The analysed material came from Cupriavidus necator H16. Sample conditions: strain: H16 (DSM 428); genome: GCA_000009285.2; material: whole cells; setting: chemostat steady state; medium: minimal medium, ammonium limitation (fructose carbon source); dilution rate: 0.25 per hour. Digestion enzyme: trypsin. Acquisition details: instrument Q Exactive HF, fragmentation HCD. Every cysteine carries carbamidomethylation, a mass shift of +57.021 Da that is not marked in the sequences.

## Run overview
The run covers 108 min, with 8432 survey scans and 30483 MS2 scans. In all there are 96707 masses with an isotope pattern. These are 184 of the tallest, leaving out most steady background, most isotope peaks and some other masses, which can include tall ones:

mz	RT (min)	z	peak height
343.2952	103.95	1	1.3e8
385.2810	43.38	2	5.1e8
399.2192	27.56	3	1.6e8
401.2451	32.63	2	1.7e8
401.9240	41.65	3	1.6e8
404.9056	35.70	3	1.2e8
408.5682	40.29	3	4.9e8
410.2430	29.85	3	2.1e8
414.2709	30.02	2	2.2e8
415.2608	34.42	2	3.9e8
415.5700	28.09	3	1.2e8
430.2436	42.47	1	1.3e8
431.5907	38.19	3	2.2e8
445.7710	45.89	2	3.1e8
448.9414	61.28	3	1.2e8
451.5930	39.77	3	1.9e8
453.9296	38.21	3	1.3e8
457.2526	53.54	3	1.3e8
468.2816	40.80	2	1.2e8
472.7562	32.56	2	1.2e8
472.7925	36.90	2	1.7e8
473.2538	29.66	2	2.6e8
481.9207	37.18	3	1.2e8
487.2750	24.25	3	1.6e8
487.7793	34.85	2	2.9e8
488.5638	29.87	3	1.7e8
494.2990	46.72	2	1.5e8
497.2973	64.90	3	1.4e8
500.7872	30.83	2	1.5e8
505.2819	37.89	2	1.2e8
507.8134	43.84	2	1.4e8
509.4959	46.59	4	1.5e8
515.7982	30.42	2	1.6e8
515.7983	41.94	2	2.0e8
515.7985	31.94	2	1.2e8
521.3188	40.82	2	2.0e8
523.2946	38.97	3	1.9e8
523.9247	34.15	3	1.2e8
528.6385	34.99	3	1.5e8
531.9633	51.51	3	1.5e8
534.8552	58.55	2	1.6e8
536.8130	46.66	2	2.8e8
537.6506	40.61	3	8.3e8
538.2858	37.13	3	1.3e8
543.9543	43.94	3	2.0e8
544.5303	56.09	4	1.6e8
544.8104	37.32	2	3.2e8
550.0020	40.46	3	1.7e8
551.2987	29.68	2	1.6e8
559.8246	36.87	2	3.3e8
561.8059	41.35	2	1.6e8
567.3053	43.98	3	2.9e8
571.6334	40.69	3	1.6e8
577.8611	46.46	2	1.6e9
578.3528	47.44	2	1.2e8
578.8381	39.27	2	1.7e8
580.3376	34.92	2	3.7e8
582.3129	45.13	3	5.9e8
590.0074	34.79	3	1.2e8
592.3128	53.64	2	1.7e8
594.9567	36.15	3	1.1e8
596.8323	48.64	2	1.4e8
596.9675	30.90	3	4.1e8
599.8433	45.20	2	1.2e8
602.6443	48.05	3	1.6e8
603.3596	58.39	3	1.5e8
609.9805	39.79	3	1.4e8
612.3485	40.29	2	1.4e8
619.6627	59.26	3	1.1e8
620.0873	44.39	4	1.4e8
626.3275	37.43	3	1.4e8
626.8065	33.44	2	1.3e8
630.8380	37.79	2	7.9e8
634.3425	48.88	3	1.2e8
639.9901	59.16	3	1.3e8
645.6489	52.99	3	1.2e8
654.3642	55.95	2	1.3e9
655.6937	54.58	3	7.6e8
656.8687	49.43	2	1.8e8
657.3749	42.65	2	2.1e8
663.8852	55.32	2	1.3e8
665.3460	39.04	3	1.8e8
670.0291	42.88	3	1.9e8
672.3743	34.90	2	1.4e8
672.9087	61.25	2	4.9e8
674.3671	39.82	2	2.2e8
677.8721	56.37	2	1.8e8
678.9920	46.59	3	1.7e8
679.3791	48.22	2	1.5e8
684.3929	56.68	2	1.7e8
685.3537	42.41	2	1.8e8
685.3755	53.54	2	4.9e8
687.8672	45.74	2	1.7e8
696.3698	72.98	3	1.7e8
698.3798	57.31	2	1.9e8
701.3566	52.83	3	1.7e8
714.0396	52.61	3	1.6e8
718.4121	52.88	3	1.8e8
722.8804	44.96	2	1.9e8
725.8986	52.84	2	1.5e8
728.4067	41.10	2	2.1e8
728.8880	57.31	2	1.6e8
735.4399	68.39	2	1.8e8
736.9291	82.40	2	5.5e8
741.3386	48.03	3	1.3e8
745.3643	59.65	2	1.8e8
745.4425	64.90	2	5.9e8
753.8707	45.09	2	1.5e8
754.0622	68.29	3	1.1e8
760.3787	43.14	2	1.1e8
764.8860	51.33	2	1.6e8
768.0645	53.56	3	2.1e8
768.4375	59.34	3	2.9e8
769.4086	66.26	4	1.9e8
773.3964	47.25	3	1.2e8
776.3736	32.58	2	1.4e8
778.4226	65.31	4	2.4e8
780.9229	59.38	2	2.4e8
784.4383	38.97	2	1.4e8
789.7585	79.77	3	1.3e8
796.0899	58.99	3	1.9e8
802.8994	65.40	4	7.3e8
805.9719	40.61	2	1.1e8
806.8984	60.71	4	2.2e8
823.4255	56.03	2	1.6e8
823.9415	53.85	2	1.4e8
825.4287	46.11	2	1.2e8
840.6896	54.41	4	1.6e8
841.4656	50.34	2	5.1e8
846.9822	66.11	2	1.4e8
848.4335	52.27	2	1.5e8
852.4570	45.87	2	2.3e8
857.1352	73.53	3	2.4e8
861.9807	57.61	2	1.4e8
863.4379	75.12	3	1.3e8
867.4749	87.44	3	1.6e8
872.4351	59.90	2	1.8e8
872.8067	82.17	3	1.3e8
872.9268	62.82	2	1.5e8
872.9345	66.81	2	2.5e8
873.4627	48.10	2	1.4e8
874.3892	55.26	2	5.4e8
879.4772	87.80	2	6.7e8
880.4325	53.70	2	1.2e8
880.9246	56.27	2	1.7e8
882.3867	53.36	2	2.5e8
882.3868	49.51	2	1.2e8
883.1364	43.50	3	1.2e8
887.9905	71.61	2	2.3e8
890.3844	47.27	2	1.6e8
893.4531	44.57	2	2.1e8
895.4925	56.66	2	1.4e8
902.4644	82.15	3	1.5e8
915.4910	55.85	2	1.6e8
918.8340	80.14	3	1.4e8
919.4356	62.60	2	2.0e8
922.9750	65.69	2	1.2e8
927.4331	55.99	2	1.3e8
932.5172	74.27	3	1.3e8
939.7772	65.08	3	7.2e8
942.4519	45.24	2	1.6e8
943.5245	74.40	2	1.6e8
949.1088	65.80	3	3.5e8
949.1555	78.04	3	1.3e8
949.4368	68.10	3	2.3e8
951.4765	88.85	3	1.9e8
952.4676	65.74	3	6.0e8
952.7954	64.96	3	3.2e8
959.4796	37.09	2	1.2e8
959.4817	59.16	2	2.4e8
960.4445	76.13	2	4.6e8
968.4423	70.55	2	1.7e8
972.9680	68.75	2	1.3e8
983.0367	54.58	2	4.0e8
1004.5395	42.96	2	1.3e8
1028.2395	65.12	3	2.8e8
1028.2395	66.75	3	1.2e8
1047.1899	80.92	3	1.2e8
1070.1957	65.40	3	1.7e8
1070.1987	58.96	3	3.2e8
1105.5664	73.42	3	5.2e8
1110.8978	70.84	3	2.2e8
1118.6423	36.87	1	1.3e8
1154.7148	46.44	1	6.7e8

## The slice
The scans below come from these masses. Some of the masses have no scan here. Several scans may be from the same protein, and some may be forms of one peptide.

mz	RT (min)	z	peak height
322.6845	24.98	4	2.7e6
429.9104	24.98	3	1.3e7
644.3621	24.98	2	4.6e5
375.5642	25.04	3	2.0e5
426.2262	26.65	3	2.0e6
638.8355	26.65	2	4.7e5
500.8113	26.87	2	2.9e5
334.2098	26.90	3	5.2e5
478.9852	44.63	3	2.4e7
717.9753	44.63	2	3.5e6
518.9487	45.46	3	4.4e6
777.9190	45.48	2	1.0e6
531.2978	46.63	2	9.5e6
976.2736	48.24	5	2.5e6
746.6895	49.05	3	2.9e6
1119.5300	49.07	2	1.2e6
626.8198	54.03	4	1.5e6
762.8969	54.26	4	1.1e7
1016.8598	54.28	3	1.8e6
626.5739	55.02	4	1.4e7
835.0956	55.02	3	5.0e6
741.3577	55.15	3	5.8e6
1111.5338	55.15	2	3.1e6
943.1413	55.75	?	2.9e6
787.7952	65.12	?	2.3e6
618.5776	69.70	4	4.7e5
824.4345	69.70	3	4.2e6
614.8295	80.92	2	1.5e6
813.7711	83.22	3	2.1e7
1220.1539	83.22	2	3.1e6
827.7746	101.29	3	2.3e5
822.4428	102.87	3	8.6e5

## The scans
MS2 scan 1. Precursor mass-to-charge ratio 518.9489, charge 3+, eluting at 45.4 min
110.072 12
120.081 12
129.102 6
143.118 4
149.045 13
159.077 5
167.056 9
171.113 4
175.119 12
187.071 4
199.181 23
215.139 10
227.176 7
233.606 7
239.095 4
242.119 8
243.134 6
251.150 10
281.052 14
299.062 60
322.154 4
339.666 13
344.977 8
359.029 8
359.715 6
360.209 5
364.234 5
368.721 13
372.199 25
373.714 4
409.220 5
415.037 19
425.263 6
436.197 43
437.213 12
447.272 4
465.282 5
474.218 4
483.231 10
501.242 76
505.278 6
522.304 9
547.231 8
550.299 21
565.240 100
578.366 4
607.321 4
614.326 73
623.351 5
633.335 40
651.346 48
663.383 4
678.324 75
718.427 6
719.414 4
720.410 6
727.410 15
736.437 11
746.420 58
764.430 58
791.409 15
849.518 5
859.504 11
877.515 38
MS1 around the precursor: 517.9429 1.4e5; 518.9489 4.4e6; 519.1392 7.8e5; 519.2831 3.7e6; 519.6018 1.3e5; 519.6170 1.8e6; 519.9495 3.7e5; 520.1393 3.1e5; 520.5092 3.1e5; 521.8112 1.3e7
Peptide: GELHLTILLENM[+15.9949]R (0.99)
Fragment annotation:
110.072,Imm-H
159.077,a2
175.119,y1
187.071,b2
199.181,int(IL-CO)
215.139,int(LT)
227.176,int(IL)
243.134,int(EL)
251.150,int(LH)
322.154,y2
339.666,y5 2+
364.234,int(LHL)
372.199,y3-CH4SO
373.714,b7-H2O 2+
409.220,a4
436.197,y3
437.213,b4
465.282,int(LHLT)
501.242,y4-CH4SO
522.304,a5
547.231,y4-H2O
550.299,b5
565.240,y4
614.326,y5-CH4SO
623.351,a6
633.335,b6-H2O
651.346,b6
678.324,y5
727.410,y6-CH4SO
736.437,a7
746.420,b7-H2O
764.430,b7
791.409,y6
849.518,a8
859.504,b8-H2O
877.515,b8

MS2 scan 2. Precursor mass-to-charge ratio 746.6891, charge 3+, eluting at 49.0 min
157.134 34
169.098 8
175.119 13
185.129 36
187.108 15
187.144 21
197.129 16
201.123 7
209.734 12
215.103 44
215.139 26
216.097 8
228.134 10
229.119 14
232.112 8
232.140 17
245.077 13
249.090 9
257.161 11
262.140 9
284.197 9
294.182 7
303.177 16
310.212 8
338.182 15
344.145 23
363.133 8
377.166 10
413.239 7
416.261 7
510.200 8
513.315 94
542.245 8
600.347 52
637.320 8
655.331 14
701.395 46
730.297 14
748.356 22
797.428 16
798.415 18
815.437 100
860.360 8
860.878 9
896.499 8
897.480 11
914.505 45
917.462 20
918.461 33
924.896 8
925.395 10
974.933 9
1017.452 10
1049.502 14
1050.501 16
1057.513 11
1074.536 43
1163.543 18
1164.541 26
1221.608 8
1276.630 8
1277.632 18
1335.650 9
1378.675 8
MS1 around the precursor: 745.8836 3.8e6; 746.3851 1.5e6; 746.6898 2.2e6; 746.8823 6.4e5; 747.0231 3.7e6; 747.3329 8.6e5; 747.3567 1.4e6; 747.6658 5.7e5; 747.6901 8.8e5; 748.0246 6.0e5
Peptide: VDEPTLTM[+15.9949]NFCVNTSPLAGR (0.99)
Fragment annotation:
157.134,int(LA-CO)
175.119,y1
185.129,int(LA)
187.108,a2
187.144,int(TL-CO)
197.129,int(TL-H2O)
215.103,b2
215.139,int(TL)
216.097,int(NT)
232.140,y2
245.077,int(DE)
249.090,int(TM[+15.9949])
257.161,y5 2+
303.177,y3
344.145,b3
363.133,int(TM[+15.9949]N)
413.239,int(PTLT)
416.261,y4
510.200,int(TM[+15.9949]NF)
513.315,y5
542.245,b5
600.347,y6
637.320,b6-H2O
655.331,b6
701.395,y7
797.428,y8-H2O
798.415,y8-NH3
815.437,y8
896.499,y9-H2O
897.480,y9-NH3
914.505,y9
1017.452,b9
1057.513,y10-NH3
1074.536,y10
1221.608,y11
1335.650,y12

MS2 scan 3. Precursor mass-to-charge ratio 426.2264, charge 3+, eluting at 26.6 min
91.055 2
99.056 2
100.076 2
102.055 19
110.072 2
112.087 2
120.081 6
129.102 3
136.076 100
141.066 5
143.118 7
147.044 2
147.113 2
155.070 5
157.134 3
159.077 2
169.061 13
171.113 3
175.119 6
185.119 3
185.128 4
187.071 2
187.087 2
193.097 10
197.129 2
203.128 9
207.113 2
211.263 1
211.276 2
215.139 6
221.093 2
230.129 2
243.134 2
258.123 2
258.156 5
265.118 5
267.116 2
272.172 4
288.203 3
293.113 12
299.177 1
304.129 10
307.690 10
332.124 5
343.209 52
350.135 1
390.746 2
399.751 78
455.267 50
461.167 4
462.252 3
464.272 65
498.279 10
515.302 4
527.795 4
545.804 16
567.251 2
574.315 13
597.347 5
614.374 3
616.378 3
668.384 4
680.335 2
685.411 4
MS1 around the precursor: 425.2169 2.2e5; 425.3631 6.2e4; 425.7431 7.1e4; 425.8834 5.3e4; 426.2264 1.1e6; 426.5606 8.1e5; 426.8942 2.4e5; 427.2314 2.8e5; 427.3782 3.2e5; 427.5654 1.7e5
Peptide: EGYELAVSRPR (0.99)
Fragment annotation:
102.055,a1
112.087,Imm-R-NH3
136.076,Imm-Y
143.118,int(AV-CO)
157.134,int(LA-CO)
159.077,a2
169.061,b2-H2O
171.113,int(AV)
175.119,y1
185.128,int(LA)
187.071,b2
193.097,int(GY-CO)
215.139,int(EL-CO)
221.093,int(GY)
243.134,int(EL)
258.156,y4 2+
265.118,int(YE-CO)
272.172,y2
293.113,int(YE)
299.177,y5-NH3 2+
307.690,y5 2+
332.124,b3-H2O
343.209,y6 2+
350.135,b3
390.746,y7-H2O 2+
399.751,y7 2+
455.267,y8-H2O 2+
461.167,b4-H2O
464.272,y8 2+
498.279,y4-NH3
515.302,y4
545.804,y9 2+
574.315,y10 2+
597.347,y5-NH3
614.374,y5
668.384,y6-NH3
685.411,y6

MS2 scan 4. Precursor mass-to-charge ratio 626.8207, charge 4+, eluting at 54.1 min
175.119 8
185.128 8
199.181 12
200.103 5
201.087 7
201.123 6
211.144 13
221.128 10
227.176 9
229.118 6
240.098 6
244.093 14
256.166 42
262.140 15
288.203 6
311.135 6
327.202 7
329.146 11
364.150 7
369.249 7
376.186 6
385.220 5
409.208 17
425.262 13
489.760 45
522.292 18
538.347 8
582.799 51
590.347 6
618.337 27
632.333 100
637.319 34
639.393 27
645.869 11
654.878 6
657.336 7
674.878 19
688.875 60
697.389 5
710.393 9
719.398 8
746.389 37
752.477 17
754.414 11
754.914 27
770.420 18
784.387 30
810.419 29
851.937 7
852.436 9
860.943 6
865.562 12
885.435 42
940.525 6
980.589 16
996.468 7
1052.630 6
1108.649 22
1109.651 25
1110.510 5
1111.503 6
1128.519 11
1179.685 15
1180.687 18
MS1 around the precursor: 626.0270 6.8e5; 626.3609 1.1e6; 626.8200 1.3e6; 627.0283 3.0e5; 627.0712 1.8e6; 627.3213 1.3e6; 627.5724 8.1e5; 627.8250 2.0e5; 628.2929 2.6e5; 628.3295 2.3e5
Peptide: IDRPGARPDWVIN[+0.9840]QTFDLFDK (0.99)
Fragment annotation:
201.123,a2
229.118,b2
244.093,int(N[+0.9840]Q)
262.140,y2
364.150,int(TFD)
376.186,int(FDL)
385.220,b3
409.208,y3
489.760,b9 2+
522.292,y4
582.799,b10 2+
632.333,b11 2+
637.319,y5
688.875,b12 2+
746.389,b13 2+
784.387,y6
810.419,b14 2+
851.937,b15-H2O 2+
852.436,b15-NH3 2+
860.943,b15 2+
885.435,y7
996.468,y8-NH3
1110.510,y9-H2O
1111.503,y9-NH3
1128.519,y9

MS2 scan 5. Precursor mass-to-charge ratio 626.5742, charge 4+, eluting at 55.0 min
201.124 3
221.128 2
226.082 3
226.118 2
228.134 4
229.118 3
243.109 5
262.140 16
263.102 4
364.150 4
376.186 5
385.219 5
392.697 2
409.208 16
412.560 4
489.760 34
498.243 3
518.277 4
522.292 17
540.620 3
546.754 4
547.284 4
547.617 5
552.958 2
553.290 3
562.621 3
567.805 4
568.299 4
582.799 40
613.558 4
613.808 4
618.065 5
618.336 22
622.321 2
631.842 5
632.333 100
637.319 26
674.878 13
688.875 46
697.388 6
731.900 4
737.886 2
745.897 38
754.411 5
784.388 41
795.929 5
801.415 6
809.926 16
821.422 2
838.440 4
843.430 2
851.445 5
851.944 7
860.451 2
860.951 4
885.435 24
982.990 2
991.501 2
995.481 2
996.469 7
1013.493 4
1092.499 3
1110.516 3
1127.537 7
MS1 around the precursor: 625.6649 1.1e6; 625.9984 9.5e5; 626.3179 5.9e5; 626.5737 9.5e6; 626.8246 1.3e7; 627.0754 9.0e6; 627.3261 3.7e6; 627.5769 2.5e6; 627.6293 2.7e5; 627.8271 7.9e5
Against scan 4, this peptide measures about 0.99 Da lighter. The peaks in common include that scan's b11 2+, b12 2+, y2, y3, y4, y5, y6 and y7. Shifted by that mass, divided by the ion's charge: scan 4's b13 2+ to 745.897, b14 2+ to 809.926, b15 2+ to 860.451, y9 to 1127.537.
Peptide: IDRPGARPDWVINQTFDLFDK (0.99)
Fragment annotation:
201.124,a2
226.118,int(PGA)
228.134,int(IN)
229.118,b2
243.109,int(NQ)
262.140,y2
263.102,int(FD)
364.150,int(TFD)
376.186,int(FDL)
385.219,b3
392.697,y6 2+
409.208,y3
489.760,b9 2+
498.243,y8-H2O 2+
522.292,y4
582.799,b10 2+
622.321,precursor-NH3 4+
632.333,b11 2+
637.319,y5
688.875,b12 2+
745.897,b13 2+
784.388,y6
801.415,b14-NH3 2+
809.926,b14 2+
851.445,b15-H2O 2+
851.944,b15-NH3 2+
860.451,b15 2+
860.951,b15 2+ isotope
885.435,y7
982.990,y16 2+
991.501,b17 2+
995.481,y8-H2O
996.469,y8-NH3
1013.493,y8
1110.516,y9-NH3
1127.537,y9

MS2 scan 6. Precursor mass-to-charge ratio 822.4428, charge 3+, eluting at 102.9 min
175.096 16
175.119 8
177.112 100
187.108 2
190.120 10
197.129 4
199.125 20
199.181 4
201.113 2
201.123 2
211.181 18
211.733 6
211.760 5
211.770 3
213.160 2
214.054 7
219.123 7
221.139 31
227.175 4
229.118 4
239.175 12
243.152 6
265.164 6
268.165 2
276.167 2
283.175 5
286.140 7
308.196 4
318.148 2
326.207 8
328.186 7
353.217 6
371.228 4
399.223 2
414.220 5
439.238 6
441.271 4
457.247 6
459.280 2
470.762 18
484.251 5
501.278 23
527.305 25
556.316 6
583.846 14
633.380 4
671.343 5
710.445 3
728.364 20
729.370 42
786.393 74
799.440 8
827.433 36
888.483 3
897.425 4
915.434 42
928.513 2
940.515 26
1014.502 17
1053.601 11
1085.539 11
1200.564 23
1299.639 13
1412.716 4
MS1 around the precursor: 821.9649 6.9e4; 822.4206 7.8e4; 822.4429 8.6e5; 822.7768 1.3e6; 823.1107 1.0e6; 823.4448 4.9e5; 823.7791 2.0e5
Peptide: [+26.0157]-VLSMVDGVLLLVDAVEGPMPQTR (0.75)
Fragment annotation:
175.119,y1
199.181,int(LL-CO)
201.123,int(LS)
211.181,a2
213.160,int(VL)
227.175,int(LL)
229.118,int(VE)
239.175,b2
276.167,y2
286.140,int(VDA)
308.196,b3-H2O
318.148,int(SMV)
326.207,b3
328.186,int(LVD)
399.223,int(LVDA)
439.238,b4-H2O
441.271,int(LLVD)
457.247,b4
484.251,y4-NH3
501.278,y4
556.316,b5
671.343,b6
728.364,b7
729.370,y6
786.393,y7
799.440,a8
827.433,b8
897.425,y8-H2O
915.434,y8
940.515,b9
1014.502,y9
1053.601,b10
1085.539,y10
1200.564,y11
1299.639,y12
1412.716,y13

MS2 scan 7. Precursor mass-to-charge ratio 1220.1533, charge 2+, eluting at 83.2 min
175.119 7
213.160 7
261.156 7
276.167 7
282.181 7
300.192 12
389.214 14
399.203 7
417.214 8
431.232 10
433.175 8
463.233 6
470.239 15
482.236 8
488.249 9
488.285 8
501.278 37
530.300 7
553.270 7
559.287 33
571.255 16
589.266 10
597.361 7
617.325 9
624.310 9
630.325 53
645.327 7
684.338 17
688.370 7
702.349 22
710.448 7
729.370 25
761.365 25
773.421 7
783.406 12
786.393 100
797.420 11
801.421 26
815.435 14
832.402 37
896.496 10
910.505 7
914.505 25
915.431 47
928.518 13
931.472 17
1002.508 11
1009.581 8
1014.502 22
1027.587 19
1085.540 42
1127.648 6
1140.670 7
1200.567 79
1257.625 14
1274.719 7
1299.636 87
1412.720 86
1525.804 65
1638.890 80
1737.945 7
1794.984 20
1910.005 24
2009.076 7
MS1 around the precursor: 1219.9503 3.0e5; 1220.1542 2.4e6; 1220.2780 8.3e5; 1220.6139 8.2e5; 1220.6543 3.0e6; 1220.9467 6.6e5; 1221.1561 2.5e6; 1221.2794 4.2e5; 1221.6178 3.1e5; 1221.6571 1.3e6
Peptide: VLSMVDGVLLLVDAVEGPMPQTR (0.99)
Fragment annotation:
175.119,y1
213.160,b2
276.167,y2
282.181,b3-H2O
300.192,b3
431.232,b4
433.175,int(SMVD)
501.278,y4
530.300,b5
645.327,b6
684.338,b7-H2O
702.349,b7
729.370,y6
773.421,a8
783.406,b8-H2O
786.393,y7
801.421,b8
896.496,b9-H2O
914.505,b9
915.431,y8
1009.581,b10-H2O
1014.502,y9
1027.587,b10
1085.540,y10
1140.670,b11
1200.567,y11
1299.636,y12
1412.720,y13
1525.804,y14
1638.890,y15
1737.945,y16
1794.984,y17
1910.005,y18
2009.076,y19

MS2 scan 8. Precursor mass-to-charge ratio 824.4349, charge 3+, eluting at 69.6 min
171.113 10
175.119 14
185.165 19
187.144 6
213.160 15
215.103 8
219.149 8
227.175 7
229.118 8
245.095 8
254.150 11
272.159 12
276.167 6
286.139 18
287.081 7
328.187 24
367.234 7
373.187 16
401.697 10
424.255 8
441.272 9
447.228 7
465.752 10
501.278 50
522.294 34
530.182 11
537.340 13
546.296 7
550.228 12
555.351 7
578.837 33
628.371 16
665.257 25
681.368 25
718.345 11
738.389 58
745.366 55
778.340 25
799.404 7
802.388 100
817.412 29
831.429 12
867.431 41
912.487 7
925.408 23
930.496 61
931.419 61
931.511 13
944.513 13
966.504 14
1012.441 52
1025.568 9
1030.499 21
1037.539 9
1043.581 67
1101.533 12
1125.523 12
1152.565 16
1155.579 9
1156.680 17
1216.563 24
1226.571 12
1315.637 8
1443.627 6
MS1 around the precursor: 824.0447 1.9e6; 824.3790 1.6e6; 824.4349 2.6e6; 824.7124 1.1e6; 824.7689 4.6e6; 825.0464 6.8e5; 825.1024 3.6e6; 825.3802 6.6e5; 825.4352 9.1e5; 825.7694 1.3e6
Compared with scan 7, the neutral mass is about 31.99 Da heavier. Recurring here: scan 7's b2, y1, y2 and y4.
Peptide: VLSM[+15.9949]VDGVLLLVDAVEGPM[+15.9949]PQTR (0.99)
Fragment annotation:
171.113,int(AV)
175.119,y1
185.165,a2
213.160,b2
215.103,int(VD)
227.175,int(LL)
229.118,int(VE)
245.095,int(PM[+15.9949])
276.167,y2
286.139,int(VDA)
328.187,int(LVD)
373.187,y6 2+
401.697,y7 2+
441.272,int(LLVD)
447.228,b4
501.278,y4
546.296,b5
681.368,y6-CH4SO
718.345,b7
738.389,y7-CH4SO
745.366,y6
799.404,b8-H2O
802.388,y7
817.412,b8
867.431,y8-CH4SO
912.487,b9-H2O
930.496,b9
966.504,y9-CH4SO
1025.568,b10-H2O
1030.499,y9
1037.539,y10-CH4SO
1043.581,b10
1101.533,y10
1152.565,y11-CH4SO
1216.563,y11
1315.637,y12

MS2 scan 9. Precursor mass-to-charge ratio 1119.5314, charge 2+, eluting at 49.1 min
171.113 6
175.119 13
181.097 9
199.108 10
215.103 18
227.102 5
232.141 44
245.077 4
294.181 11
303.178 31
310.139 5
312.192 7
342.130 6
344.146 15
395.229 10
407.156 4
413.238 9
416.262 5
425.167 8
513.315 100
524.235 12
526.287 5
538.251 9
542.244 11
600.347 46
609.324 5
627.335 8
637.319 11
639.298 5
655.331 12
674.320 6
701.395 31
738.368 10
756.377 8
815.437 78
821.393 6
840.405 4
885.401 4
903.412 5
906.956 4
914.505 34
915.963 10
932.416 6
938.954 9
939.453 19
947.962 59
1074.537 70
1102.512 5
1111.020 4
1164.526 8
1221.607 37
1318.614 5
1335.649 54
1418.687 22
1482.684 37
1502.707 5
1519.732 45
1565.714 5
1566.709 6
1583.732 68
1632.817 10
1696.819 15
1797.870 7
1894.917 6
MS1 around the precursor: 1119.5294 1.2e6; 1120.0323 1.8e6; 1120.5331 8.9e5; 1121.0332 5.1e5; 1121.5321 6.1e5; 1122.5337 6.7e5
The same neutral mass as scan 2, in a different charge state and at about the same time. Recurring here: that scan's y5, y6, y7, y8, y9, y10, y11 and y12.
Peptide: VDEPTLTM[+15.9949]NFCVNTSPLAGR (0.99)
Fragment annotation:
171.113,int(PT-CO)
175.119,y1
181.097,int(PT-H2O)
199.108,int(PT)
215.103,b2
227.102,int(EP)
232.141,y2
245.077,int(DE)
294.181,int(PTL-H2O)
303.178,y3
312.192,int(PTL)
342.130,int(DEP)
344.146,b3
413.238,int(PTLT)
416.262,y4
513.315,y5
524.235,b5-H2O
542.244,b5
600.347,y6
627.335,a6
637.319,b6-H2O
655.331,b6
674.320,int(PTLTM[+15.9949]N)
701.395,y7
738.368,b7-H2O
756.377,b7
815.437,y8
840.405,y15-NH3 2+
885.401,b8-H2O
903.412,b8
914.505,y9
915.963,y17-CH4SO 2+
938.954,y17-H2O 2+
939.453,y17-NH3 2+
947.962,y17 2+
1074.537,y10
1111.020,precursor-NH3 2+
1164.526,b10
1221.607,y11
1318.614,y12-NH3
1335.649,y12
1418.687,y13-CH4SO
1482.684,y13
1519.732,y14-CH4SO
1565.714,y14-H2O
1566.709,y14-NH3
1583.732,y14
1632.817,y15-CH4SO
1696.819,y15
1797.870,y16
1894.917,y17

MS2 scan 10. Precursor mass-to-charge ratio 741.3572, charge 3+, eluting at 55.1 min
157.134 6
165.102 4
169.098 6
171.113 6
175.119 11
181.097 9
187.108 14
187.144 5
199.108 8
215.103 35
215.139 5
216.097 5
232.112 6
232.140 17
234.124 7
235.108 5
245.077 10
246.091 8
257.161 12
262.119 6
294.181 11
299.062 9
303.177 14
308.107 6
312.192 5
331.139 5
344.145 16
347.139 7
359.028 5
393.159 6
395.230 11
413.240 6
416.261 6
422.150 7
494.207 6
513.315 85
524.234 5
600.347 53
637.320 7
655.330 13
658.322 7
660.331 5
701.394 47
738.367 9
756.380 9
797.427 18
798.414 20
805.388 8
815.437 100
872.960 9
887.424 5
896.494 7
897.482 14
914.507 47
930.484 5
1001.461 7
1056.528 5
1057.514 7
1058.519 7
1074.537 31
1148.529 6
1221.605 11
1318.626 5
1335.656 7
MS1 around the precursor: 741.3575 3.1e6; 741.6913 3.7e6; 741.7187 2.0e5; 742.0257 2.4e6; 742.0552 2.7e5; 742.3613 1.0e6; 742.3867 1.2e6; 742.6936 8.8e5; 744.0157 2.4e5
Against scan 2, this peptide measures about 16.00 Da lighter. Shared peaks include scan 2's y5 2+, y6, y7, y8, y9, y10, y11 and y12. Moved by the same mass: that scan's b9 to 1001.461.
Peptide: VDEPTLTMNFCVNTSPLAGR (0.99)
Fragment annotation:
171.113,int(PT-CO)
175.119,y1
181.097,int(PT-H2O)
187.108,a2
187.144,int(TL-CO)
199.108,int(PT)
215.103,b2
215.139,int(TL)
216.097,int(NT)
232.140,y2
234.124,int(NF-CO)
245.077,int(DE)
246.091,int(MN)
257.161,y5 2+
262.119,int(NF)
294.181,int(PTL-H2O)
303.177,y3
308.107,int(FC)
312.192,int(PTL)
344.145,b3
347.139,int(TMN)
393.159,int(MNF)
413.240,int(PTLT)
416.261,y4
422.150,int(NFC)
494.207,int(TMNF)
513.315,y5
524.234,b5-H2O
600.347,y6
637.320,b6-H2O
655.330,b6
658.322,int(PTLTMN)
701.394,y7
738.367,b7-H2O
756.380,b7
797.427,y8-H2O
798.414,y8-NH3
815.437,y8
887.424,b8
896.494,y9-H2O
897.482,y9-NH3
914.507,y9
1001.461,b9
1056.528,y10-H2O
1057.514,y10-NH3
1058.519,y10-NH3 isotope
1074.537,y10
1148.529,b10
1221.605,y11
1318.626,y12-NH3
1335.656,y12

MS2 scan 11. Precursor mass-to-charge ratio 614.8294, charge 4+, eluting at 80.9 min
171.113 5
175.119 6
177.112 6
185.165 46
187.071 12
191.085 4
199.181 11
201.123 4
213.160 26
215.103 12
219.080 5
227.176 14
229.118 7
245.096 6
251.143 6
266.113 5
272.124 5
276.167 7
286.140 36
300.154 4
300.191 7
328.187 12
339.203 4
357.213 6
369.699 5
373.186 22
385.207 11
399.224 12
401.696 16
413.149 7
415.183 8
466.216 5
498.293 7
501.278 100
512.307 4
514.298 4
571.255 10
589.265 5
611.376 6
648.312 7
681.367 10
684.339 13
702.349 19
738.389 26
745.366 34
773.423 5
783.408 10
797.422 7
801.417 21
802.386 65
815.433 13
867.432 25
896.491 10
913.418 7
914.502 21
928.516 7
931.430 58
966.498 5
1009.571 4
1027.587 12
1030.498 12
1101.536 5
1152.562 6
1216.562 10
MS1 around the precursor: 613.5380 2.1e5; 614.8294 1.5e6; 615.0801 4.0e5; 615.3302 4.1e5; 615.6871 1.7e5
Peptide: VLSMVDGVLLLVDAVEGPM[+15.9949]PQTR as its M+1 isotope (0.99)
Fragment annotation:
171.113,int(AV)
175.119,y1
185.165,a2
187.071,int(DA)
191.085,int(SM-CO)
199.181,int(LL-CO)
201.123,int(LS)
213.160,b2
215.103,int(VD)
219.080,int(SM)
227.176,int(LL)
229.118,int(VE)
245.096,int(PM[+15.9949])
251.143,y4 2+
272.124,int(VDG)
276.167,y2
286.140,int(VDA)
300.154,int(AVE)
300.191,b3
328.187,int(LVD)
369.699,y7-CH4SO 2+
373.186,y6 2+
385.207,int(DGVL)
399.224,int(LVDA)
401.696,y7 2+
415.183,int(DAVE)
466.216,y8 2+
501.278,y4
571.255,int(PM[+15.9949]PQT)
648.312,y5
681.367,y6-CH4SO
684.339,b7-H2O
702.349,b7
738.389,y7-CH4SO
745.366,y6
773.423,a8
783.408,b8-H2O
801.417,b8
802.386,y7
867.432,y8-CH4SO
896.491,b9-H2O
913.418,y8-H2O
914.502,b9
931.430,y8
966.498,y9-CH4SO
1009.571,b10-H2O
1027.587,b10
1030.498,y9
1101.536,y10
1152.562,y11-CH4SO
1216.562,y11

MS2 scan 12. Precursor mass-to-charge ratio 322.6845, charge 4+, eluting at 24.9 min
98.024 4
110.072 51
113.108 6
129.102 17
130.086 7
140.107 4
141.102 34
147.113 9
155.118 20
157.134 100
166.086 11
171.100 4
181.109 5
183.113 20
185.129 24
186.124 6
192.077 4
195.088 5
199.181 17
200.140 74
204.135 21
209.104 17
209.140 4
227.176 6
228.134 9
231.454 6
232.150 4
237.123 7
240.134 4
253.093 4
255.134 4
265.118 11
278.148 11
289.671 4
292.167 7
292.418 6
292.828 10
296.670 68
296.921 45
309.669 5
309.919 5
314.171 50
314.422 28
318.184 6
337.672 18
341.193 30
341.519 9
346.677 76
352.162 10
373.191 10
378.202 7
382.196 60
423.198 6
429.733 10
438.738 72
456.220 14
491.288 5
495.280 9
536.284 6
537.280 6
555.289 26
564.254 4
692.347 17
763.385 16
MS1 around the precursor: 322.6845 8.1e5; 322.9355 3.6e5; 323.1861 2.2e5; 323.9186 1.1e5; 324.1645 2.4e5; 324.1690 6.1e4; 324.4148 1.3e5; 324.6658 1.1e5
Peptide: NIAIIAHVDHGK (0.99)
Fragment annotation:
110.072,Imm-H
129.102,y1-H2O
130.086,y1-NH3
147.113,y1
157.134,int(IA-CO)
171.100,y3 2+
181.109,int(AH-CO)
185.129,int(IA)
186.124,y2-H2O
195.088,int(HG)
199.181,int(II-CO)
200.140,a2
204.135,y2
209.104,int(AH)
227.176,int(II)
228.134,b2
231.454,y6 3+
253.093,int(DH)
255.134,y7 3+
278.148,y5 2+
292.828,y8 3+
318.184,precursor-H2O 4+
337.672,y6-H2O 2+
341.193,y3
346.677,y6 2+
352.162,int(HVD)
373.191,y7-H2O 2+
382.196,y7 2+
423.198,int(AHVD)
429.733,y8-H2O 2+
438.738,y8 2+
456.220,y4
495.280,y9 2+
537.280,y5-H2O
555.289,y5
692.347,y6
763.385,y7

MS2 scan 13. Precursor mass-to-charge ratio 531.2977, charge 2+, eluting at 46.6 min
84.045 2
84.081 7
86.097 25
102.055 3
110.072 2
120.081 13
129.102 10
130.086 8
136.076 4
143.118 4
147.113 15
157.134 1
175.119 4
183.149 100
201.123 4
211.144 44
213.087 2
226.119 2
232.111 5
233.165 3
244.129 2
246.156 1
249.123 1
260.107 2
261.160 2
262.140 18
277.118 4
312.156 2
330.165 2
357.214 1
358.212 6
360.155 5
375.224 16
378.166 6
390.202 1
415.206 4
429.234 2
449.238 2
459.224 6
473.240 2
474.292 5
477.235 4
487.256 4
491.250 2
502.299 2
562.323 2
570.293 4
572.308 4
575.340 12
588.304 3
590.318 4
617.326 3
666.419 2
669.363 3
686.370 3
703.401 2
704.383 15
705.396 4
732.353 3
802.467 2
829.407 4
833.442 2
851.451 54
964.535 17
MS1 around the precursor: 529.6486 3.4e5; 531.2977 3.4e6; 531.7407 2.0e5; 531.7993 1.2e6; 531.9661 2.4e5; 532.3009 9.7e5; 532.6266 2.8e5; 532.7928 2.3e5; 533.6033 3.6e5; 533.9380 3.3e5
Peptide: PLFETVLDK (0.99)
Fragment annotation:
84.045,Imm-E-H2O
84.081,Imm-K-NH3
86.097,Imm-L/I
102.055,Imm-E
120.081,Imm-F
129.102,y1-H2O
130.086,y1-NH3
147.113,y1
183.149,a2
201.123,int(TV)
211.144,b2
233.165,int(LF-CO)
244.129,y2-H2O
249.123,int(FE-CO)
261.160,int(LF)
262.140,y2
277.118,int(FE)
312.156,int(ETV-H2O)
330.165,int(ETV)
357.214,y3-H2O
358.212,b3
360.155,int(FET-H2O)
375.224,y3
378.166,int(FET)
390.202,int(LFE)
429.234,int(TVLD)
474.292,y4
477.235,int(FETV)
487.256,b4
491.250,int(LFET)
570.293,b5-H2O
575.340,y5
588.304,b5
669.363,b6-H2O
686.370,y6-H2O
704.383,y6
833.442,y7-H2O
851.451,y7
964.535,y8

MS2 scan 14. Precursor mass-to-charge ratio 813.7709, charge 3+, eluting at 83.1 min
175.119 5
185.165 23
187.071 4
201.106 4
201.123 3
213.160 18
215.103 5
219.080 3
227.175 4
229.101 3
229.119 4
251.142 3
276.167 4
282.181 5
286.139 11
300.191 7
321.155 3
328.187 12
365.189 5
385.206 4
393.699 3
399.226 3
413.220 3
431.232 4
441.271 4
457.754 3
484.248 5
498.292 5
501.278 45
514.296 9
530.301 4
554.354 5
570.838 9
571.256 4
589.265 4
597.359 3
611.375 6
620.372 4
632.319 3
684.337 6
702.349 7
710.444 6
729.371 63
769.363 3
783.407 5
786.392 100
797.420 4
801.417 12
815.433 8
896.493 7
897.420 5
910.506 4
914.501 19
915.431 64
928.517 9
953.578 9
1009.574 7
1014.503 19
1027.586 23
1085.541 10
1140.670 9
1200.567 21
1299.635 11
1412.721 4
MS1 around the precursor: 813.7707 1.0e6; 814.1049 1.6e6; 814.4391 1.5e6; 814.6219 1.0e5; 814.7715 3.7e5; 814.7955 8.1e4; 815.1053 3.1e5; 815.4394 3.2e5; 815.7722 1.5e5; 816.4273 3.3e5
Same neutral mass as scan 7, at another charge and at about the same time. Shared peaks include that scan's y6, y7, y8, y9, y10, y11, y12 and y13.
Peptide: VLSMVDGVLLLVDAVEGPMPQTR (0.99)
Fragment annotation:
175.119,y1
185.165,a2
187.071,int(DA)
201.106,int(PM-CO)
201.123,int(LS)
213.160,b2
215.103,int(VD)
219.080,int(SM)
227.175,int(LL)
229.101,int(PM)
229.119,int(VE)
251.142,y4 2+
276.167,y2
282.181,b3-H2O
286.139,int(VDA)
300.191,b3
328.187,int(LVD)
365.189,y6 2+
385.206,int(DGVL)
393.699,y7 2+
399.226,int(LVDA)
413.220,b4-H2O
431.232,b4
441.271,int(LLVD)
484.248,y4-NH3
501.278,y4
530.301,b5
632.319,y5
684.337,b7-H2O
702.349,b7
729.371,y6
769.363,y7-NH3
783.407,b8-H2O
786.392,y7
801.417,b8
896.493,b9-H2O
897.420,y8-H2O
914.501,b9
915.431,y8
1009.574,b10-H2O
1014.503,y9
1027.586,b10
1085.541,y10
1140.670,b11
1200.567,y11
1299.635,y12
1412.721,y13

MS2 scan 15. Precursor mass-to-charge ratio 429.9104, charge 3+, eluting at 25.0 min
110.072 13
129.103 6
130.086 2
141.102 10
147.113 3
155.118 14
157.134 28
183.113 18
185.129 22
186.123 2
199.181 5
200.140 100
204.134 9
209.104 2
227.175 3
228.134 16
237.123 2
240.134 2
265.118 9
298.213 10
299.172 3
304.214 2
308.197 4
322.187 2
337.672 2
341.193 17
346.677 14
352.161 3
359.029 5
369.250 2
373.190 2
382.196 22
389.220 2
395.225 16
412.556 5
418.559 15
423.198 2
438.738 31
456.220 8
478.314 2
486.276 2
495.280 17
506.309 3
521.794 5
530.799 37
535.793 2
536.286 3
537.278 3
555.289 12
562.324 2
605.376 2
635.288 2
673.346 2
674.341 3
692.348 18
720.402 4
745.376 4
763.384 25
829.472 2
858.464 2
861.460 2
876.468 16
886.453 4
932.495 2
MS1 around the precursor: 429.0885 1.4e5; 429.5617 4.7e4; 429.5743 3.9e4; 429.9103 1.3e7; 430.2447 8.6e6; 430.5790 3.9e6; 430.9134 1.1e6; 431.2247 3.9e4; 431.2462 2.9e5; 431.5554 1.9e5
Same neutral mass as scan 12, at another charge and at about the same time. Recurring here: scan 12's y4, y5, y6, y6 2+, y7, y7 2+, y8 2+ and y9 2+.
Peptide: NIAIIAHVDHGK (0.99)
Fragment annotation:
110.072,Imm-H
129.103,y1-H2O
130.086,y1-NH3
147.113,y1
157.134,int(IA-CO)
185.129,int(IA)
186.123,y2-H2O
199.181,int(II-CO)
200.140,a2
204.134,y2
209.104,int(AH)
227.175,int(II)
228.134,b2
298.213,int(IAI)
299.172,b3
322.187,int(IAH)
337.672,y6-H2O 2+
341.193,y3
346.677,y6 2+
352.161,int(HVD)
369.250,int(AIIA)
373.190,y7-H2O 2+
382.196,y7 2+
395.225,b4-NH3
423.198,int(AHVD)
438.738,y8 2+
456.220,y4
486.276,y9-H2O 2+
495.280,y9 2+
521.794,y10-H2O 2+
530.799,y10 2+
537.278,y5-H2O
555.289,y5
674.341,y6-H2O
692.348,y6
745.376,y7-H2O
763.384,y7
858.464,y8-H2O
876.468,y8

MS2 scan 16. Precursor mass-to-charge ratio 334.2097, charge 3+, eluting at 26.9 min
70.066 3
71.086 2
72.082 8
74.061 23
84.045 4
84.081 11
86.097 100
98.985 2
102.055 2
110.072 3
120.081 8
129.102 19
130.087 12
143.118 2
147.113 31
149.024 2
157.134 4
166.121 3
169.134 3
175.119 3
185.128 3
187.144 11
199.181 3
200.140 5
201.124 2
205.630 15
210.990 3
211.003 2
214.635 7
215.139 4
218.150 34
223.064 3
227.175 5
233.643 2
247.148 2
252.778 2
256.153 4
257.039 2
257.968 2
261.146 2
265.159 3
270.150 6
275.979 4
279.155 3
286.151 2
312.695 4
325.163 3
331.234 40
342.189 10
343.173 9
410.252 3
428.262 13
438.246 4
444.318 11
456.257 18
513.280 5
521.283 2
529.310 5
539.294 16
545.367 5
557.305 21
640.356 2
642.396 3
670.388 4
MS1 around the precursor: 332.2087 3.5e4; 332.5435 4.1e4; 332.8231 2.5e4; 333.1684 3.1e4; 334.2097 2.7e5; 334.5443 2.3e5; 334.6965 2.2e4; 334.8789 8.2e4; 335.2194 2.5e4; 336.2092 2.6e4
Peptide: ERGITILAK (0.99)
Fragment annotation:
74.061,y1 2+
84.045,Imm-E-H2O
84.081,Imm-K-NH3
86.097,Imm-L/I
102.055,a1
129.102,y1-H2O
130.087,y1-NH3
147.113,y1
157.134,int(LA-CO)
166.121,y3 2+
185.128,int(LA)
187.144,int(IT-CO)
199.181,int(IL-CO)
200.140,y2-H2O
201.124,y2-NH3
215.139,int(IT)
218.150,y2
227.175,int(IL)
270.150,b5-H2O 2+
279.155,b5 2+
286.151,b2
325.163,b3-H2O
331.234,y3
343.173,b3
428.262,a4
438.246,b4-H2O
444.318,y4
456.257,b4
529.310,a5
539.294,b5-H2O
545.367,y5
557.305,b5
642.396,a6
670.388,b6

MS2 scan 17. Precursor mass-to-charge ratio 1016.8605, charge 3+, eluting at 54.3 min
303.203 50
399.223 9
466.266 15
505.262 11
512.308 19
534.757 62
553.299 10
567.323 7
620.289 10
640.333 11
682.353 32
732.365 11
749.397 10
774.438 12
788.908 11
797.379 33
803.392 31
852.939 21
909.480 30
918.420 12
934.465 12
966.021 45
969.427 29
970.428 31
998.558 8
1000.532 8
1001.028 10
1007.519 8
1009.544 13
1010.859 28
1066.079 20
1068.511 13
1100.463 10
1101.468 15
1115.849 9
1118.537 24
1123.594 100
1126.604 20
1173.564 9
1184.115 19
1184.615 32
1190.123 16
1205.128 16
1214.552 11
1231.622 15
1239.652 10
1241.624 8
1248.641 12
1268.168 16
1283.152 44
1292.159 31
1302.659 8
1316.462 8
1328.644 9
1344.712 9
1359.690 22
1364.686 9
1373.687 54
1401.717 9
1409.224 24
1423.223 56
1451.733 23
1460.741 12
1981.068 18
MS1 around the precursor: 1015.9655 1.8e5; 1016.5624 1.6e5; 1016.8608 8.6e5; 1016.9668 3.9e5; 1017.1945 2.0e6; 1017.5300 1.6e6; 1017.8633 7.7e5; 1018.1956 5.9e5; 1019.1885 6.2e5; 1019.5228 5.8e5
Peptide: VPVRDDDRDGPLQLQIISLDYSSYVGK (0.99)
Fragment annotation:
303.203,y3
466.266,y4
534.757,b9 2+
553.299,y5
567.323,b5
640.333,y6
682.353,b6
732.365,b13 2+
788.908,b14 2+
797.379,b7
803.392,y7
852.939,b15 2+
909.480,b16 2+
918.420,y8
966.021,b17 2+
1000.532,b18-H2O 2+
1001.028,b18-NH3 2+
1009.544,b18 2+
1010.859,precursor-H2O 3+
1066.079,b19 2+
1068.511,b9
1118.537,y10
1123.594,b20 2+
1126.604,y20 2+
1184.115,y21 2+
1184.615,y21 2+ isotope
1205.128,b21 2+
1231.622,y11
1241.624,y22 2+
1248.641,b22 2+
1283.152,b23-H2O 2+
1292.159,b23 2+
1344.712,y12
1364.686,b24-H2O 2+
1373.687,b24 2+
1423.223,b25 2+
1451.733,b26 2+
1981.068,y18

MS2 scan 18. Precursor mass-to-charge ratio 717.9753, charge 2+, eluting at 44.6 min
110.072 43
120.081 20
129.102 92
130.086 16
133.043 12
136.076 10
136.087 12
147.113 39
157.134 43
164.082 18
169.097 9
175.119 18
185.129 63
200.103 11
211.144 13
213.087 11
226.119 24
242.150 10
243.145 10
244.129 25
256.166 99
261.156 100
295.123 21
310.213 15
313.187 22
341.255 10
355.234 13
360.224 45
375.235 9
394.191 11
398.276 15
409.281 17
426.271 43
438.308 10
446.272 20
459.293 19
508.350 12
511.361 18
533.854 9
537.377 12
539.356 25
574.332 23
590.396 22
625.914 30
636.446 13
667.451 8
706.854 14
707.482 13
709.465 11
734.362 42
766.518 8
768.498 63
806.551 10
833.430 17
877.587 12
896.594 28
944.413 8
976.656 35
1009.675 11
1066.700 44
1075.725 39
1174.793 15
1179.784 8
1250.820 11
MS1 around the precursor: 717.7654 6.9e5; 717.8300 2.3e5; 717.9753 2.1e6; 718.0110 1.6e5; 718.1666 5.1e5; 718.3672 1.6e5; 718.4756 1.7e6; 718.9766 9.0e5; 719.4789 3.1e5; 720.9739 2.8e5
Peptide: ALALGLKPIVVVNK (0.99)
Fragment annotation:
129.102,y1-H2O
130.086,y1-NH3
147.113,y1
157.134,a2
185.129,b2
211.144,int(PI)
242.150,int(ALG)
243.145,y2-H2O
244.129,y2-NH3
256.166,b3
261.156,y2
310.213,int(PIV)
313.187,int(VVN)
355.234,int(LALG)
360.224,y3
398.276,a5
409.281,int(PIVV)
426.271,b5
438.308,int(KPIV)
459.293,y4
508.350,int(PIVVV)
511.361,a6
533.854,y10 2+
539.356,b6
590.396,y11 2+
625.914,y12 2+
667.451,b7
709.465,precursor-NH3 2+
768.498,y7
877.587,b9
896.594,y8
976.656,b10
1009.675,y9
1066.700,y10
1075.725,b11
1174.793,b12
1179.784,y11
1250.820,y12

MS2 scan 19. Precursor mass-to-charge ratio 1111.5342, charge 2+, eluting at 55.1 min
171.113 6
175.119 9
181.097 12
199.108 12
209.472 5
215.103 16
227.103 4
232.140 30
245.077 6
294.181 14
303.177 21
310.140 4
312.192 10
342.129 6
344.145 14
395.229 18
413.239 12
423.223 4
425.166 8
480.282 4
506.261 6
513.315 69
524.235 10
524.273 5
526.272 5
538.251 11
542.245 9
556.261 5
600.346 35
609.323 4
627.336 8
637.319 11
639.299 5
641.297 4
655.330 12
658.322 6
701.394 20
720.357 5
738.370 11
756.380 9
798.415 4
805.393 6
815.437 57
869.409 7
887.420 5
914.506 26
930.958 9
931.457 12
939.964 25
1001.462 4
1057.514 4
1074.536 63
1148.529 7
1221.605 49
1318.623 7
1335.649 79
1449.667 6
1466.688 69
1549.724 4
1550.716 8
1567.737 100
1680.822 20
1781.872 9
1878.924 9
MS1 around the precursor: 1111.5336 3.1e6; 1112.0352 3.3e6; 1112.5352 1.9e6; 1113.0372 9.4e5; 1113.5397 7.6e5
Same neutral mass as scan 10, in a different charge state and at about the same time. Recurring here: scan 10's y5, y6, y7, y8, y9, y10, y11 and y12.
Peptide: VDEPTLTMNFCVNTSPLAGR (0.99)
Fragment annotation:
171.113,int(PT-CO)
175.119,y1
181.097,int(PT-H2O)
199.108,int(PT)
215.103,b2
227.103,int(EP)
232.140,y2
245.077,int(DE)
294.181,int(PTL-H2O)
303.177,y3
312.192,int(PTL)
342.129,int(DEP)
344.145,b3
413.239,int(PTLT)
513.315,y5
524.235,b5-H2O
542.245,b5
600.346,y6
627.336,a6
637.319,b6-H2O
655.330,b6
658.322,int(PTLTMN)
701.394,y7
738.370,b7-H2O
756.380,b7
798.415,y8-NH3
815.437,y8
869.409,b8-H2O
887.420,b8
914.506,y9
930.958,y17-H2O 2+
931.457,y17-NH3 2+
939.964,y17 2+
1001.462,b9
1057.514,y10-NH3
1074.536,y10
1148.529,b10
1221.605,y11
1318.623,y12-NH3
1335.649,y12
1449.667,y13-NH3
1466.688,y13
1549.724,y14-H2O
1550.716,y14-NH3
1567.737,y14
1680.822,y15
1781.872,y16
1878.924,y17

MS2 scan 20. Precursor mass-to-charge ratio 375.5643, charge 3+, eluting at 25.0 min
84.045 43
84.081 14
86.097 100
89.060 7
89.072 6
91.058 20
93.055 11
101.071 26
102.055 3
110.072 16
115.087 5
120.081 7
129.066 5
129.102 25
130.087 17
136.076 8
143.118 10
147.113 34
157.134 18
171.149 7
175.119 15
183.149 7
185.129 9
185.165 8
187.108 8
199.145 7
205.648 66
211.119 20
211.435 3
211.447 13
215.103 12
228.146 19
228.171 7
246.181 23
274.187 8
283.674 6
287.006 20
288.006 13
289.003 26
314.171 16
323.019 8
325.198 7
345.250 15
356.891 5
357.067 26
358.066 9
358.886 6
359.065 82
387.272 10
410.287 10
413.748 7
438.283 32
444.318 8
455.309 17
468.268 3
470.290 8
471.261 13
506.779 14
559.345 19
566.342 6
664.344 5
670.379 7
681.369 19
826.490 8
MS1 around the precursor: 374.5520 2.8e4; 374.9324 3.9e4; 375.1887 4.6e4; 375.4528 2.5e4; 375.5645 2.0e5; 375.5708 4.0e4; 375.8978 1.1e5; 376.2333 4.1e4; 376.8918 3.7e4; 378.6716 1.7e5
Peptide: ARPLQDVVVK (0.99)
Fragment annotation:
84.045,Imm-Q-NH3
84.081,Imm-K-NH3
86.097,Imm-L/I
101.071,Imm-Q
129.102,y1-H2O
130.087,y1-NH3
147.113,y1
211.119,b2-NH3
228.146,b2
228.171,y2-H2O
246.181,y2
283.674,b5 2+
314.171,int(DVV)
325.198,b3
345.250,y3
410.287,a4
438.283,b4
444.318,y4
559.345,y5
566.342,b5
664.344,b6-NH3
670.379,y6-NH3
681.369,b6

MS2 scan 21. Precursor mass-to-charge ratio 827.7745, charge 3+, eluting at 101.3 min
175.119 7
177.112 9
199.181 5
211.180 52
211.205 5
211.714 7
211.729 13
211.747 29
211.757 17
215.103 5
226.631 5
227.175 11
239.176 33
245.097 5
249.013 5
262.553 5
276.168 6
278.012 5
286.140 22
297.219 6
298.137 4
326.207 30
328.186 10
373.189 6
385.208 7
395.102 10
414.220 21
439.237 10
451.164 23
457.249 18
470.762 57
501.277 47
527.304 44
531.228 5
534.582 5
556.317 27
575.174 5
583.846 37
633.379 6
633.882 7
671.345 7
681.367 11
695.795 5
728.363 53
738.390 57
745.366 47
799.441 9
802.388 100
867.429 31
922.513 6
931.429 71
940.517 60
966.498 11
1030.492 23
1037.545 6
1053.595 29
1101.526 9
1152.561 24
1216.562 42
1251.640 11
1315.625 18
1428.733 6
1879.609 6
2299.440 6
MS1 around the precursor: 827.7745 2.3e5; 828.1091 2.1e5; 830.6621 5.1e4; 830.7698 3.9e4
Relative to scan 8, the neutral mass is about 10.02 Da heavier. Shared peaks include that scan's y4, y6, y6 2+, y7, y9, y10, y11 and y12. Moved by the same mass: scan 8's b4 to 457.249, b5 to 556.317, b7 to 728.363, b9 to 940.517, b10 to 1053.595.
Peptide: [+26.0157]-VLSMVDGVLLLVDAVEGPM[+15.9949]PQTR (0.55)
Fragment annotation:
175.119,y1
199.181,int(LL-CO)
211.180,a2
215.103,int(VD)
227.175,int(LL)
239.176,b2
245.097,int(PM[+15.9949])
276.168,y2
286.140,int(VDA)
326.207,b3
328.186,int(LVD)
373.189,y6 2+
385.208,int(DGVL)
439.237,b4-H2O
457.249,b4
501.277,y4
556.317,b5
671.345,b6
681.367,y6-CH4SO
728.363,b7
738.390,y7-CH4SO
745.366,y6
802.388,y7
867.429,y8-CH4SO
922.513,b9-H2O
931.429,y8
940.517,b9
966.498,y9-CH4SO
1030.492,y9
1053.595,b10
1101.526,y10
1152.561,y11-CH4SO
1216.562,y11
1251.640,y12-CH4SO
1315.625,y12
1428.733,y13

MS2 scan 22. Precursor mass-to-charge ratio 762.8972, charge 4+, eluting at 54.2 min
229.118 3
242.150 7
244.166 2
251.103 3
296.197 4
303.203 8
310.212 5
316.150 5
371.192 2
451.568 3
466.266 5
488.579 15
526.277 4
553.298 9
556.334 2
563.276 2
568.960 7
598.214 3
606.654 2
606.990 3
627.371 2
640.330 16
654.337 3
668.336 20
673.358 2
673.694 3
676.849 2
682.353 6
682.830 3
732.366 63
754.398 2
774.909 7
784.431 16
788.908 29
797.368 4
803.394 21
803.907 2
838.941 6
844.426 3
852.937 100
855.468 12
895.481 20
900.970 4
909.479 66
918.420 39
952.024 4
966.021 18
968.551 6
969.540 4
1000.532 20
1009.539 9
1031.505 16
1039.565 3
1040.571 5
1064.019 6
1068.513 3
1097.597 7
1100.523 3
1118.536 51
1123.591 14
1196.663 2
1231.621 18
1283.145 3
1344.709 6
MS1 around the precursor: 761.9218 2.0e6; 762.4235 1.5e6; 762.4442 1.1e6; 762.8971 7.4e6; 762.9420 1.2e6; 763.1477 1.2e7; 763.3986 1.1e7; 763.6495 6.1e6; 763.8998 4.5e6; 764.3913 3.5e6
The same neutral mass as scan 17, at another charge and at about the same time. The peaks in common include that scan's y4, y5, y6, y7, y8, y10, y11 and y12.
Peptide: VPVRDDDRDGPLQLQIISLDYSSYVGK (0.99)
Fragment annotation:
229.118,int(LD)
242.150,int(LQ)
251.103,int(YS)
296.197,b3
303.203,y3
316.150,int(SLD)
466.266,y4
488.579,b13 3+
526.277,b14 3+
553.298,y5
568.960,b15 3+
606.654,b16 3+
606.990,b16 3+ isotope
640.330,y6
668.336,b12 2+
673.358,b18 3+
673.694,b18 3+ isotope
682.353,b6
732.366,b13 2+
788.908,b14 2+
803.394,y7
844.426,b15-NH3 2+
852.937,b15 2+
900.970,b16-NH3 2+
909.479,b16 2+
918.420,y8
966.021,b17 2+
1000.532,b18-H2O 2+
1009.539,b18 2+
1031.505,y9
1068.513,b9
1100.523,y10-H2O
1118.536,y10
1123.591,b20 2+
1231.621,y11
1283.145,b23-H2O 2+
1344.709,y12

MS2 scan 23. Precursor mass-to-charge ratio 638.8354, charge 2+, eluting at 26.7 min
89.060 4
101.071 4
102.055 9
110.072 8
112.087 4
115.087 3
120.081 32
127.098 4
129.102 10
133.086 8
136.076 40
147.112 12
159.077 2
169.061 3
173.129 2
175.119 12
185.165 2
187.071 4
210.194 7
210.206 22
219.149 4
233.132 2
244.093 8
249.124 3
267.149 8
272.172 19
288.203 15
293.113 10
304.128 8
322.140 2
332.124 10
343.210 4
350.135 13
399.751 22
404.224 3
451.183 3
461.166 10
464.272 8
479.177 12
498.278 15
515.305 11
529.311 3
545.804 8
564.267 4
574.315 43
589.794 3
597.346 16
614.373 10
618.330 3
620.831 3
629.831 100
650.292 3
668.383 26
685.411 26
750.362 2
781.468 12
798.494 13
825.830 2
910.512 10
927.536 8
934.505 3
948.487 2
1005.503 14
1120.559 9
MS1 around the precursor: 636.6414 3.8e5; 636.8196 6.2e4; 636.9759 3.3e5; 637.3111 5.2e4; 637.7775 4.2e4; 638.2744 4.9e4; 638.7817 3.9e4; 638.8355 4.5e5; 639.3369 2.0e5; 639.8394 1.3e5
Same neutral mass as scan 3, at another charge and at about the same time. The peaks in common include that scan's y4, y5, y6, y6 2+, y7 2+, y8 2+, y9 2+ and y10 2+.
Peptide: EGYELAVSRPR (0.99)
Fragment annotation:
102.055,a1
112.087,Imm-R-NH3
136.076,Imm-Y
159.077,a2
169.061,b2-H2O
175.119,y1
187.071,b2
272.172,y2
293.113,int(YE)
322.140,a3
332.124,b3-H2O
343.210,y6 2+
350.135,b3
399.751,y7 2+
451.183,a4
461.166,b4-H2O
464.272,y8 2+
479.177,b4
498.278,y4-NH3
515.305,y4
545.804,y9 2+
574.315,y10 2+
597.346,y5-NH3
614.373,y5
629.831,precursor-H2O 2+
668.383,y6-NH3
685.411,y6
781.468,y7-NH3
798.494,y7
910.512,y8-NH3
927.536,y8
1005.503,b9

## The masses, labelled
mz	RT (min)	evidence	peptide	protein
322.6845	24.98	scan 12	NIAIIAHVDHGK	typA
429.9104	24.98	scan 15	NIAIIAHVDHGK	typA
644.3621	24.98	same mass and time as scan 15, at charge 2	NIAIIAHVDHGK	typA
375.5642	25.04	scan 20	ARPLQDVVVK	typA
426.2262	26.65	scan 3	EGYELAVSRPR	typA
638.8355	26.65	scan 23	EGYELAVSRPR	typA
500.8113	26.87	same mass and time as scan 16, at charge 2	ERGITILAK	typA
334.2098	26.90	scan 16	ERGITILAK	typA
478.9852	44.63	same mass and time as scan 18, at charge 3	ALALGLKPIVVVNK	typA
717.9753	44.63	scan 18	ALALGLKPIVVVNK	typA
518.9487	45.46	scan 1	GELHLTILLENM[+15.9949]R	typA
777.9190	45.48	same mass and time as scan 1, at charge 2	GELHLTILLENM[+15.9949]R	typA
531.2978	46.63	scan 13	PLFETVLDK	typA
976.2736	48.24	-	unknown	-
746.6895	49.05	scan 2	VDEPTLTM[+15.9949]NFCVNTSPLAGR	typA
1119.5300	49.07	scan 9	VDEPTLTM[+15.9949]NFCVNTSPLAGR	typA
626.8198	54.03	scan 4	IDRPGARPDWVIN[+0.9840]QTFDLFDK	typA
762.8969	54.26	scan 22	VPVRDDDRDGPLQLQIISLDYSSYVGK	typA
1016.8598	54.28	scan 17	VPVRDDDRDGPLQLQIISLDYSSYVGK	typA
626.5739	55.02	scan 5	IDRPGARPDWVINQTFDLFDK	typA
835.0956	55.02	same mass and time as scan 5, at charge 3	IDRPGARPDWVINQTFDLFDK	typA
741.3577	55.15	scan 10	VDEPTLTMNFCVNTSPLAGR	typA
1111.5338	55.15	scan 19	VDEPTLTMNFCVNTSPLAGR	typA
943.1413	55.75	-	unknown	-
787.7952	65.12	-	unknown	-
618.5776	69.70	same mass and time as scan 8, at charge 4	VLSM[+15.9949]VDGVLLLVDAVEGPM[+15.9949]PQTR	typA
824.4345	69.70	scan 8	VLSM[+15.9949]VDGVLLLVDAVEGPM[+15.9949]PQTR	typA
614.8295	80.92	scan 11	VLSMVDGVLLLVDAVEGPM[+15.9949]PQTR as its M+1 isotope	typA
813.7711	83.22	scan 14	VLSMVDGVLLLVDAVEGPMPQTR	typA
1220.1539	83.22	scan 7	VLSMVDGVLLLVDAVEGPMPQTR	typA
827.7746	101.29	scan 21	[+26.0157]-VLSMVDGVLLLVDAVEGPM[+15.9949]PQTR (uncertain)	typA, if the peptide is right
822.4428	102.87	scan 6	[+26.0157]-VLSMVDGVLLLVDAVEGPMPQTR (uncertain)	typA, if the peptide is right

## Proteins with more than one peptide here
- Scans 1, 2, 3, 4, 5, 7, 8, 9, 10, 11, 12, 13, 14, 15, 16, 17, 18, 19, 20, 22 and 23: 11 peptides of Large ribosomal subunit assembly factor BipA (typA, Q0K9D1). These scans cover residues 7-18, 51-59, 88-110, 116-150, 185-220, 231-240, 303-322, 363-375 and 377-387 of its 606 residues. Scans 6 and 21 may belong here too.